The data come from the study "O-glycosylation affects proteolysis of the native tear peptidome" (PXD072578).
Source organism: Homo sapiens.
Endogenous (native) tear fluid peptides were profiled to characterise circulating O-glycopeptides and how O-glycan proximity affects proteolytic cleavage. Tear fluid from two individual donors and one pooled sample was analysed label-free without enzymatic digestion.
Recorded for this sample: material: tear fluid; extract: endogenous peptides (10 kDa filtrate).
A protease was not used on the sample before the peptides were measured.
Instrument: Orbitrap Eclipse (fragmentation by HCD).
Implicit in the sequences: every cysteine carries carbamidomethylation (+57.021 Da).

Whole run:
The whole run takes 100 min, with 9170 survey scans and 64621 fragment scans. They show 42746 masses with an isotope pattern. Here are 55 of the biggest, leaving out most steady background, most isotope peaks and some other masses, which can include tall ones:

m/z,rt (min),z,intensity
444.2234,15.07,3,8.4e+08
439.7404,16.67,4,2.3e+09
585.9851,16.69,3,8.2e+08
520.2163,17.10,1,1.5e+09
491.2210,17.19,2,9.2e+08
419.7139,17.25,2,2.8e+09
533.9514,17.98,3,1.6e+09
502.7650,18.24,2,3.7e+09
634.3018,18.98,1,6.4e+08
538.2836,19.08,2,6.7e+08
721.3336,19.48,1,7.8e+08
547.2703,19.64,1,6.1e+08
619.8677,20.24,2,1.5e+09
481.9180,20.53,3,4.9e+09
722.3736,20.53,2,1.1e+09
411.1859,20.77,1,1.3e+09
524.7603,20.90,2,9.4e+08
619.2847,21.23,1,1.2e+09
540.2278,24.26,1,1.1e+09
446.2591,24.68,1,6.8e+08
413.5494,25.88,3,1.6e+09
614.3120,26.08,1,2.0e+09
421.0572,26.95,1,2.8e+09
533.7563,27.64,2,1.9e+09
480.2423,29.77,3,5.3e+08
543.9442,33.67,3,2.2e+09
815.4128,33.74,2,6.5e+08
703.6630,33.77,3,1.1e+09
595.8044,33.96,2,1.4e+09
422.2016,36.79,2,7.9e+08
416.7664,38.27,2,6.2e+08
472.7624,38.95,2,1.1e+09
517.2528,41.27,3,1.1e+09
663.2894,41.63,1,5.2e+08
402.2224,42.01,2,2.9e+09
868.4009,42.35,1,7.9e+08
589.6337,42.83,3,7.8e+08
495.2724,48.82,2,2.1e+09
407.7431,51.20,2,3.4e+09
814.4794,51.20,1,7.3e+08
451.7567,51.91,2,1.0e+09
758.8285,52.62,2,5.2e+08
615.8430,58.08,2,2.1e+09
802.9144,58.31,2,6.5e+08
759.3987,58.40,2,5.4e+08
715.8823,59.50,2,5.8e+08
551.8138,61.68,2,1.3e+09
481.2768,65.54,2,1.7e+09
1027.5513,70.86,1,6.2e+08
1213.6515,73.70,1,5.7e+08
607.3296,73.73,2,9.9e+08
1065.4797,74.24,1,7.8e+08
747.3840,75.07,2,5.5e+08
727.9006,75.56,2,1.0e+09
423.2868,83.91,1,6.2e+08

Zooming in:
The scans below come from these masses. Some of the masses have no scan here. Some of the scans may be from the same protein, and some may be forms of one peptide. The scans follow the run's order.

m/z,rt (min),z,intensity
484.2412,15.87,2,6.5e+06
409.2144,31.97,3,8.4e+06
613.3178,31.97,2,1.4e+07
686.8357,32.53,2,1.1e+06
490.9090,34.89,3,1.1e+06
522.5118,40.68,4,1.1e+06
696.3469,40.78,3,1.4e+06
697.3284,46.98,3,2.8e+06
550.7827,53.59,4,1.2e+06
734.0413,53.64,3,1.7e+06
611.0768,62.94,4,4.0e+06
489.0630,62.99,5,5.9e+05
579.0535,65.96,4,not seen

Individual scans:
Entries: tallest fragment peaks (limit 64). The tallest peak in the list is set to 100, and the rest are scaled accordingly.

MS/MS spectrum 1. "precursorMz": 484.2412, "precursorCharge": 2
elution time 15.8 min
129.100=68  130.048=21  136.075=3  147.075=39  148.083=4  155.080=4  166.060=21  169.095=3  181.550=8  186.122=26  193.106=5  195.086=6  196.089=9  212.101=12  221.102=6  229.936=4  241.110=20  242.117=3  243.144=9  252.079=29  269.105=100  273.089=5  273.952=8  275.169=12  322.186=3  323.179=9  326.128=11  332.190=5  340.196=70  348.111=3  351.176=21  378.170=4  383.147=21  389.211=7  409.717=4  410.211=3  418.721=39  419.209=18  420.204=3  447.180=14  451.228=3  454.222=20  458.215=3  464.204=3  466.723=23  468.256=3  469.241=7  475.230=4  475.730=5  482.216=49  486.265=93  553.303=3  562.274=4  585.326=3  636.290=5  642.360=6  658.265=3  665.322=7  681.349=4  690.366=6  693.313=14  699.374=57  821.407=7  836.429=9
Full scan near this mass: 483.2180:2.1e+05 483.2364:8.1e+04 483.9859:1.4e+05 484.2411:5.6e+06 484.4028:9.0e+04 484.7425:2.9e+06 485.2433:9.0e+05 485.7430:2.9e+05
Putative IDs:
1. MHGGVPGGKQ (confidence 0.99)
Assignments: y1-NH3 at 130.048; y1 at 147.075; PG internal at 155.080; GK internal at 186.122; HG internal at 195.086; PGG internal at 212.101; a2 at 241.110; GGK internal at 243.144; b2 at 269.105; y2 at 275.169; b3 at 326.128; y3 at 332.190; PGGK internal at 340.196; HGGV internal at 351.176; b4 at 383.147; y4 at 389.211; y9-NH3++ at 410.211; y9++ at 418.721; a5 at 454.222; b5-H2O at 464.204; y5-NH3 at 469.241; prec-H2O++ at 475.230; prec-NH3++ at 475.730; b5 at 482.216; y5 at 486.265; y6 at 585.326; b7 at 636.290; y7 at 642.360; b8 at 693.313; y8 at 699.374; b9 at 821.407; y9 at 836.429

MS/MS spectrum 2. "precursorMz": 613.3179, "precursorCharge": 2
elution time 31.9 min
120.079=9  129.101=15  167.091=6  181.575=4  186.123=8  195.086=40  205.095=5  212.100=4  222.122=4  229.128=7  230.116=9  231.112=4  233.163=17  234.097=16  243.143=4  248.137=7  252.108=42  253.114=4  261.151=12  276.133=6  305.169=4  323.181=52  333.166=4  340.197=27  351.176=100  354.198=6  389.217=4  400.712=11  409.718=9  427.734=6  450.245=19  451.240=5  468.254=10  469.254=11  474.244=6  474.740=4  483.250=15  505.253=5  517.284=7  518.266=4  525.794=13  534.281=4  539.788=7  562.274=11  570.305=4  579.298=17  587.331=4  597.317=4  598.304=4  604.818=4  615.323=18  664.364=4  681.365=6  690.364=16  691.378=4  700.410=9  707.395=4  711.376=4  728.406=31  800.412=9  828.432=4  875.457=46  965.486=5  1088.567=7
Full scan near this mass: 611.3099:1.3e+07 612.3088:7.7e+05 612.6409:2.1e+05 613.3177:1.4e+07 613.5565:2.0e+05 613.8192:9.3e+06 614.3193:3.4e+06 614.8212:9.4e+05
Putative IDs:
1. HGGVPGGKQFIE (confidence 0.99)
Assignments: immonium F at 120.079; a2 at 167.091; GK internal at 186.123; b2 at 195.086; PGG internal at 212.100; b3-H2O at 234.097; GGK internal at 243.143; QF-CO internal at 248.137; b3 at 252.108; QF internal at 276.133; a4 at 323.181; b4-H2O at 333.166; PGGK internal at 340.197; b4 at 351.176; QFI internal at 389.217; b9-H2O++ at 400.712; b9++ at 409.718; PGGKQ internal at 468.254; b10-H2O++ at 474.244; b10-NH3++ at 474.740; b10++ at 483.250; b6 at 505.253; y4-H2O at 518.266; b11++ at 539.788; b7 at 562.274; PGGKQF internal at 615.323; y5 at 664.364; b8 at 690.364; b9-H2O at 800.412; y8 at 875.457; b10 at 965.486; y11 at 1088.567

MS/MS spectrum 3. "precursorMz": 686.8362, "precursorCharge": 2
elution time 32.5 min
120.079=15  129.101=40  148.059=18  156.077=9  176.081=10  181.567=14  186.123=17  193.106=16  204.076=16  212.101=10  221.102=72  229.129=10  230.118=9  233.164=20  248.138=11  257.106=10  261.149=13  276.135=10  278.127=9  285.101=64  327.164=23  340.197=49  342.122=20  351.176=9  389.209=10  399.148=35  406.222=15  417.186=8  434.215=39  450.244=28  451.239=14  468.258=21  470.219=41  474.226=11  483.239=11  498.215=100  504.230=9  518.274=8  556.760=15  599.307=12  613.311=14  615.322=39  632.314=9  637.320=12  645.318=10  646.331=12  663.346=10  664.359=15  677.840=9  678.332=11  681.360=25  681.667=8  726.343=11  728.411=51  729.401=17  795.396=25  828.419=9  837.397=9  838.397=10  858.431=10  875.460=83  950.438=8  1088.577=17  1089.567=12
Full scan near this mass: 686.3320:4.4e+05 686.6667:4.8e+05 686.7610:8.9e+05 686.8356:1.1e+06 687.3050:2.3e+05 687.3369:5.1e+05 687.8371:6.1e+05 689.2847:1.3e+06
Compared with scan 2, this peptide measures about 147.04 Da heavier. Recurring here: that scan's y5, y8 and y11. Moved by the same mass, divided by the ion's charge: scan 2's b2 to 342.122 (b3 here), b3 to 399.148 (b4 here), b4 to 498.215 (b5 here), b8 to 837.397 (b9 here), b9++ to 483.239 (b10++ here).
Putative IDs:
1. M(ox)HGGVPGGKQFIE (confidence 0.98)
Assignments: immonium F at 120.079; y1 at 148.059; PGG internal at 212.101; b2-CH4SO at 221.102; a2 at 257.106; y2 at 261.149; b3-CH4SO at 278.127; b2 at 285.101; PGGK internal at 340.197; b3 at 342.122; HGGV internal at 351.176; b4 at 399.148; b5-CH4SO at 434.215; PGGKQ internal at 468.258; a5 at 470.219; b10-H2O++ at 474.226; b10++ at 483.239; b5 at 498.215; b11++ at 556.760; b12++ at 613.311; PGGKQF internal at 615.322; y5 at 664.359; prec-H2O++ at 677.840; prec-NH3++ at 678.332; b9 at 837.397; y8-NH3 at 858.431; y8 at 875.460; y11 at 1088.577

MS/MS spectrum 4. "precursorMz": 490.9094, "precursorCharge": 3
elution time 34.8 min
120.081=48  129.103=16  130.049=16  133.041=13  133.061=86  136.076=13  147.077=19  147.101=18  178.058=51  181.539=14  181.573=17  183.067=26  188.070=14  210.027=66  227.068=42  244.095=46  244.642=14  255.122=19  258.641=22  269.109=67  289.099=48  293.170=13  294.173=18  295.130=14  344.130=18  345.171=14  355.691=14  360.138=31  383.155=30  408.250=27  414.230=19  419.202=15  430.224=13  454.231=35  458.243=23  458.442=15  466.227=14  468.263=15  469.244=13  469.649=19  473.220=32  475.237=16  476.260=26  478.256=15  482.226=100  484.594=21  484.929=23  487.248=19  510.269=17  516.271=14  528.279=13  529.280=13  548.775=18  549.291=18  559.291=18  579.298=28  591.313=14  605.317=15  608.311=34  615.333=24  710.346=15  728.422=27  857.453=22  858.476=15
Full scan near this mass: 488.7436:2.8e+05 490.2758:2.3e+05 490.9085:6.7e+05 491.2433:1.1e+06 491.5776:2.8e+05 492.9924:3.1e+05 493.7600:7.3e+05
Relative to scan 1, the neutral mass is about 503.24 Da heavier. The peaks in common include scan 1's b2, b4 and b5.
Putative IDs:
1. MHGGVPGGKQFIEN (confidence 0.99)
Assignments: immonium F at 120.081; y1 at 133.061; y2-H2O at 244.095; b2 at 269.109; b4 at 383.155; b10-H2O++ at 466.227; PGGKQ internal at 468.263; b10++ at 475.237; b5 at 482.226; b11++ at 548.775; b12++ at 605.317; PGGKQF internal at 615.333

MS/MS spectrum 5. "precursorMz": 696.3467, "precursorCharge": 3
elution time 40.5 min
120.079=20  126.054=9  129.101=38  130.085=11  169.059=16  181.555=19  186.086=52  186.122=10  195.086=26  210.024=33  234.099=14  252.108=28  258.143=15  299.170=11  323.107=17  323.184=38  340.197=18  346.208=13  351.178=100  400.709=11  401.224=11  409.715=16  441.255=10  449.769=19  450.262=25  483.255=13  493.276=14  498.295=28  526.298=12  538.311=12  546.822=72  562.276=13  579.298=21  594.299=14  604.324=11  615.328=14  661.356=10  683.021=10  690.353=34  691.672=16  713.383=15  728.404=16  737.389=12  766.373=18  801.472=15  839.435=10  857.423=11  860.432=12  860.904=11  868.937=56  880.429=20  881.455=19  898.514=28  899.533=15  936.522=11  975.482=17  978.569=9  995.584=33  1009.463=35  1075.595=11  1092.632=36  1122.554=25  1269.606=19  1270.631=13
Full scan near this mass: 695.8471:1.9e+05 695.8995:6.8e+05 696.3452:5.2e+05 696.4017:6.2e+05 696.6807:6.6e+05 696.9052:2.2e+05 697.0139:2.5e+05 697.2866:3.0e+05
Against scan 2, the neutral mass is about 861.40 Da heavier. Shared peaks include that scan's b2, b3, b4, b7, b9++ and b10++.
Putative IDs:
1. HGGVPGGKQFIENGSEFAQK (confidence 0.99)
Assignments: immonium F at 120.079; y1-H2O at 129.101; y1-NH3 at 130.085; GK internal at 186.122; b2 at 195.086; b3-H2O at 234.099; b3 at 252.108; y2-NH3 at 258.143; a4 at 323.184; PGGK internal at 340.197; y3 at 346.208; b4 at 351.178; b9-H2O++ at 400.709; b9++ at 409.715; b10++ at 483.255; y4 at 493.276; b7 at 562.276; b12++ at 604.324; PGGKQF internal at 615.328; prec-H2O+++ at 690.353; y7 at 766.373; y16-NH3++ at 860.432; y16++ at 868.937; y8 at 880.429; y19++ at 975.482; y9 at 1009.463; y10 at 1122.554; y11 at 1269.606

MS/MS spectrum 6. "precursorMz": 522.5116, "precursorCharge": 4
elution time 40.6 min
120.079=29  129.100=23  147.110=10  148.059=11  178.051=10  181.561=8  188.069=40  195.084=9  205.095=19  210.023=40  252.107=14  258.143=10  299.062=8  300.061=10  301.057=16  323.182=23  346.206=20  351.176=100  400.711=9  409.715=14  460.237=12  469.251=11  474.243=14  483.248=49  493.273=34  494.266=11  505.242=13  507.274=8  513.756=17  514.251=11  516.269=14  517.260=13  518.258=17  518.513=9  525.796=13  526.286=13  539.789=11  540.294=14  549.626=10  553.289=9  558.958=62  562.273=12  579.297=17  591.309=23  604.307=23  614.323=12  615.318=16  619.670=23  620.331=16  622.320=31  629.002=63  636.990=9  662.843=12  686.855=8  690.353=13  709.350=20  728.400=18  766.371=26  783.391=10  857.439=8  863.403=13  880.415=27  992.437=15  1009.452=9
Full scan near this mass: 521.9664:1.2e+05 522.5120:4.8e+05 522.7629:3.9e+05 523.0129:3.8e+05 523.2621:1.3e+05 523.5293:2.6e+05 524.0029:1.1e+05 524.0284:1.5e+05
Same neutral mass as scan 5, in a different charge state and at about the same time. The peaks in common include that scan's b7, b9++, b10++, y3, y4, y7, y8 and y9.
Putative IDs:
1. HGGVPGGKQFIENGSEFAQK (confidence 0.99)
Assignments: immonium F at 120.079; y1-H2O at 129.100; y1 at 147.110; b2 at 195.084; b3 at 252.107; y2-NH3 at 258.143; a4 at 323.182; y3 at 346.206; b4 at 351.176; b9-H2O++ at 400.711; b9++ at 409.715; b14+++ at 460.237; b10-H2O++ at 474.243; b10++ at 483.248; y4 at 493.273; b6 at 505.242; prec-NH3++++ at 518.258; prec-NH3++++ M+1 at 518.513; b11++ at 539.789; b11++ M+1 at 540.294; b7 at 562.273; b12++ at 604.307; PGGKQF internal at 615.318; y5 at 622.320; b8 at 690.353; y6 at 709.350; y7 at 766.371; y14-NH3++ at 783.391; y8-NH3 at 863.403; y8 at 880.415; y9-NH3 at 992.437; y9 at 1009.452

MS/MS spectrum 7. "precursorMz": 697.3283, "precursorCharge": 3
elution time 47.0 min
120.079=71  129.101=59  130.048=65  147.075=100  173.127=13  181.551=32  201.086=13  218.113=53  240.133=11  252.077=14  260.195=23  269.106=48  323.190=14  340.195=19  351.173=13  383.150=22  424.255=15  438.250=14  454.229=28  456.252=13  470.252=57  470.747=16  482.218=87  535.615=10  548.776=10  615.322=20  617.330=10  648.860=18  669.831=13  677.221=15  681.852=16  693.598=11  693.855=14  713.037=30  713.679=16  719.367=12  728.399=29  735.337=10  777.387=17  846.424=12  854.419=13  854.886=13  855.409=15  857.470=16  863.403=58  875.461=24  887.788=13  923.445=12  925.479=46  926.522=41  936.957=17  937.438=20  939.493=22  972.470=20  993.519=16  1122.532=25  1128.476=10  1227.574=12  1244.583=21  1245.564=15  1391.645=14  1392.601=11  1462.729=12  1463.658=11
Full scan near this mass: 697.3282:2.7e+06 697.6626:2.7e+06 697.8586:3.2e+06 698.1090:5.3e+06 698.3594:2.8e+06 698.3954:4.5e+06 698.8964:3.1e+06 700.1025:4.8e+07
Against scan 4, this peptide measures about 619.26 Da heavier. The peaks in common include that scan's b2, b4, b5 and b11++.
Putative IDs:
1. MHGGVPGGKQFIENGSEFAQ (confidence 0.90)
Assignments: immonium F at 120.079; y1-NH3 at 130.048; y1 at 147.075; y2-NH3 at 201.086; y2 at 218.113; b2 at 269.106; PGGK internal at 340.195; b4 at 383.150; b5 at 482.218; b11++ at 548.776; PGGKQF internal at 615.322; b13++ at 669.831; y16++ at 854.419; b17-NH3++ at 854.886; b17++ at 863.403; b19++ at 972.470

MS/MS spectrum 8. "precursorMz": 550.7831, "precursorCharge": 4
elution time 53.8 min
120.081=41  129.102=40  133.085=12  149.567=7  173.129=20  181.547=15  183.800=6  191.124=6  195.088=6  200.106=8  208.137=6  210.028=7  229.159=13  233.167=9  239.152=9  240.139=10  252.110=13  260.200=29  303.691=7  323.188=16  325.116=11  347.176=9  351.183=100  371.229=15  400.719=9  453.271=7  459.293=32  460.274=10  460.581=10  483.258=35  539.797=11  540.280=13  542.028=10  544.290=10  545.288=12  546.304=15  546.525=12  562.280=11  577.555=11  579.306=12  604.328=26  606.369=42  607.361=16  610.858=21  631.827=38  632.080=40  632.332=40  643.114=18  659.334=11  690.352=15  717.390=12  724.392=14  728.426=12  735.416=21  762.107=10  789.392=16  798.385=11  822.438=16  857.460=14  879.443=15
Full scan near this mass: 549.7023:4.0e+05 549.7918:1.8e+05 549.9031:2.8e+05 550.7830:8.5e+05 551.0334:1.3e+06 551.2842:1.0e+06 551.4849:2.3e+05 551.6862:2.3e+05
Against scan 5, the neutral mass is about 113.09 Da heavier. The peaks in common include scan 5's b2, b3, b4, b7, b10++ and b12++. Moved by the same mass: scan 5's y3 to 459.293 (y4 here), y4 to 606.369 (y5 here).
Putative IDs:
1. HGGVPGGKQFIENGSEFAQKL (confidence 0.99)
Assignments: immonium F at 120.081; b2 at 195.088; AQ internal at 200.106; b3 at 252.110; y2 at 260.200; y5++ at 303.691; a4 at 323.188; FAQ internal at 347.176; b4 at 351.183; y3-NH3 at 371.229; b9-H2O++ at 400.719; y4 at 459.293; b10++ at 483.258; b11++ at 539.797; prec-NH3++++ at 546.525; b7 at 562.280; b12++ at 604.328; y5 at 606.369; b20+++ at 690.352; y6-H2O at 717.390; y6 at 735.416; b16-NH3++ at 789.392; y7 at 822.438

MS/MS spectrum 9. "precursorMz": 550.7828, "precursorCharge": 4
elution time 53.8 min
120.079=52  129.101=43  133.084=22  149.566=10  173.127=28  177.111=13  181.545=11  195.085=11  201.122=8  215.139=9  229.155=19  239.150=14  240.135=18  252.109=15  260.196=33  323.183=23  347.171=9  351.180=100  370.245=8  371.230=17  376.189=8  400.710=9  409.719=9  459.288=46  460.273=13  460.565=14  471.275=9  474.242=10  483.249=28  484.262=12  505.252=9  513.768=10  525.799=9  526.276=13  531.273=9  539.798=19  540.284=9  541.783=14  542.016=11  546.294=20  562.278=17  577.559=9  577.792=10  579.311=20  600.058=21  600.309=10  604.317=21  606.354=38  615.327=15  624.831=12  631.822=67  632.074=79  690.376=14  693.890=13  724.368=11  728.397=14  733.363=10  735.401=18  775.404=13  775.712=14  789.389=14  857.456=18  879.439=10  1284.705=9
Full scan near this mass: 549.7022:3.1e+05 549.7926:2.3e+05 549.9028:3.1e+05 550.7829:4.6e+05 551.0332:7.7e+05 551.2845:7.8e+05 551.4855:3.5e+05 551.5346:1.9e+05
The same precursor as scan 8 and at about the same time. The peaks in common include scan 8's b4, b7, b10++, b11++, b12++, y2, y4 and y6.
Putative IDs:
1. HGGVPGGKQFIENGSEFAQKL (confidence 0.99)
Assignments: immonium F at 120.079; b2 at 195.085; b3 at 252.109; y2 at 260.196; a4 at 323.183; FAQ internal at 347.171; b4 at 351.180; y3-H2O at 370.245; y3-NH3 at 371.230; b9-H2O++ at 400.710; b9++ at 409.719; y4 at 459.288; b10-H2O++ at 474.242; b10++ at 483.249; b6 at 505.252; b11-NH3++ at 531.273; b11++ at 539.798; b7 at 562.278; b12++ at 604.317; y5 at 606.354; PGGKQF internal at 615.327; b8 at 690.376; b15-H2O++ at 724.368; b15++ at 733.363; y6 at 735.401

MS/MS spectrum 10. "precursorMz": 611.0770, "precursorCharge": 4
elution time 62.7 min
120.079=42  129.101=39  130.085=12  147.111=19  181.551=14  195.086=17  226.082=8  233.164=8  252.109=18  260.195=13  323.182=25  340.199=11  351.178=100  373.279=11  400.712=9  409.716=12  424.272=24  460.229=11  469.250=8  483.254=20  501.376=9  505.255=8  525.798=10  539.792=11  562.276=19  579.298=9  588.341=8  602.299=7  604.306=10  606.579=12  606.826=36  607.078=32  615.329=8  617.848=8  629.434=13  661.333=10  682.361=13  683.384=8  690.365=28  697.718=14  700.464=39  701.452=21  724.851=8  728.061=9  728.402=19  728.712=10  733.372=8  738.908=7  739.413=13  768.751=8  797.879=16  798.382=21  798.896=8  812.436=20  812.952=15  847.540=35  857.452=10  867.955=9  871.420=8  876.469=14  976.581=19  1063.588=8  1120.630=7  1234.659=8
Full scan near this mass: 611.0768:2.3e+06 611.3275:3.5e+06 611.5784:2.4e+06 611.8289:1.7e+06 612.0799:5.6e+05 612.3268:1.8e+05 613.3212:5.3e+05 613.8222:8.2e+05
Relative to scan 8, this peptide measures about 241.18 Da heavier. Recurring here: scan 8's b2, b3, b4, b7, b10++ and b11++. Moved by the same mass, divided by the ion's charge: that scan's y2 to 501.376 (y4 here), y4 to 700.464 (y6 here), y5 to 847.540 (y7 here), y5++ to 424.272 (y7++ here), y6 to 976.581 (y8 here).
Putative IDs:
1. HGGVPGGKQFIENGSEFAQKLLK (confidence 0.99)
Assignments: immonium F at 120.079; y1-H2O at 129.101; y1-NH3 at 130.085; y1 at 147.111; b2 at 195.086; b3 at 252.109; y2 at 260.195; a4 at 323.182; PGGK internal at 340.199; b4 at 351.178; y3 at 373.279; b9-H2O++ at 400.712; b9++ at 409.716; y7++ at 424.272; b14+++ at 460.229; b10++ at 483.254; y4 at 501.376; b6 at 505.255; b11++ at 539.792; b7 at 562.276; b12++ at 604.306; prec-H2O++++ at 606.579; prec-NH3++++ at 606.826; prec-NH3++++ M+1 at 607.078; y11++ at 617.848; y5 at 629.434; b13++ at 661.333; y12++ at 682.361; b8 at 690.365; y19+++ at 697.718; y6 at 700.464; b15-NH3++ at 724.851; b15++ at 733.372; y13++ at 738.908; y13++ M+1 at 739.413; y22+++ at 768.751; b16++ at 797.879; b16++ M+1 at 798.382; y14++ at 812.436; y7 at 847.540; y15-NH3++ at 867.955; b17++ at 871.420; y15++ at 876.469; y8 at 976.581; y10 at 1120.630; y11 at 1234.659

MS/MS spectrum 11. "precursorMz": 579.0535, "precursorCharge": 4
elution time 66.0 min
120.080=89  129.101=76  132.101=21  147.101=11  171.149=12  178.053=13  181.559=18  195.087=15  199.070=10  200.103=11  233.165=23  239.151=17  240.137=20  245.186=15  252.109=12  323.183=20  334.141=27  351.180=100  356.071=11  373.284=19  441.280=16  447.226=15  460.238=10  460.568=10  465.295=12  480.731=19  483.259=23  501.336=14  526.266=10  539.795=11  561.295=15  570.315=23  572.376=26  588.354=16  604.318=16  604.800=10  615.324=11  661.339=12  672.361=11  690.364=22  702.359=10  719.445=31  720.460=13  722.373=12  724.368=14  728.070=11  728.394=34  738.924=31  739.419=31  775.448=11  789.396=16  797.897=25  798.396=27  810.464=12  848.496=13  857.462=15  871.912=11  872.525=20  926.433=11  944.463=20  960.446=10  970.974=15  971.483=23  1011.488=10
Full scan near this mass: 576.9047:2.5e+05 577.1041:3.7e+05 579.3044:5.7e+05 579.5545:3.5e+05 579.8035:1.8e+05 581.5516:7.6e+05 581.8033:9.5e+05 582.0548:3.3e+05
Against scan 8, the neutral mass is about 113.08 Da heavier. Shared peaks include scan 8's b2, b3, b4, b10++, b11++ and b12++. Moved by the same mass: scan 8's y2 to 373.284 (y3 here), y4 to 572.376 (y5 here), y5 to 719.445 (y6 here), y6 to 848.496 (y7 here).
Putative IDs:
1. HGGVPGGKQFIENGSEFAQKLL (confidence 0.99)
Assignments: immonium F at 120.080; y1 at 132.101; b2 at 195.087; AQ internal at 200.103; y2 at 245.186; b3 at 252.109; a4 at 323.183; b4 at 351.180; y3 at 373.284; b14+++ at 460.238; b14+++ M+1 at 460.568; b10++ at 483.259; y4 at 501.336; b11++ at 539.795; y5 at 572.376; b12++ at 604.318; PGGKQF internal at 615.324; b13++ at 661.339; b8-H2O at 672.361; b8 at 690.364; y6 at 719.445; b15-H2O++ at 724.368; b16++ at 797.897; b16++ M+1 at 798.396; y7 at 848.496; b19++ at 970.974; b19++ M+1 at 971.483

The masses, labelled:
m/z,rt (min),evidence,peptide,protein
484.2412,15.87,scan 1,MHGGVPGGKQ,LACRT
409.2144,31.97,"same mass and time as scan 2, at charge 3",HGGVPGGKQFIE,LACRT
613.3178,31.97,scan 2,HGGVPGGKQFIE,LACRT
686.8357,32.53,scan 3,M(ox)HGGVPGGKQFIE,LACRT
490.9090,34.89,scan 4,MHGGVPGGKQFIEN,LACRT
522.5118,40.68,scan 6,HGGVPGGKQFIENGSEFAQK,LACRT
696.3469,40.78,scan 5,HGGVPGGKQFIENGSEFAQK,LACRT
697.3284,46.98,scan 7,MHGGVPGGKQFIENGSEFAQ,LACRT
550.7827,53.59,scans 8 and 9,HGGVPGGKQFIENGSEFAQKL,LACRT
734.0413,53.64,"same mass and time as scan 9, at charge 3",HGGVPGGKQFIENGSEFAQKL,LACRT
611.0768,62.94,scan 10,HGGVPGGKQFIENGSEFAQKLLK,LACRT
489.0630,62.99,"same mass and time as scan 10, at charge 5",HGGVPGGKQFIENGSEFAQKLLK,LACRT
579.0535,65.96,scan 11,HGGVPGGKQFIENGSEFAQKLL,LACRT

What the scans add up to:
- Scans 1, 2, 3, 4, 5, 6, 7, 8, 9, 10 and 11: 9 peptides of Extracellular glycoprotein lacritin (LACRT, Q9GZZ8). These scans cover residues 106-129 of its 138 residues.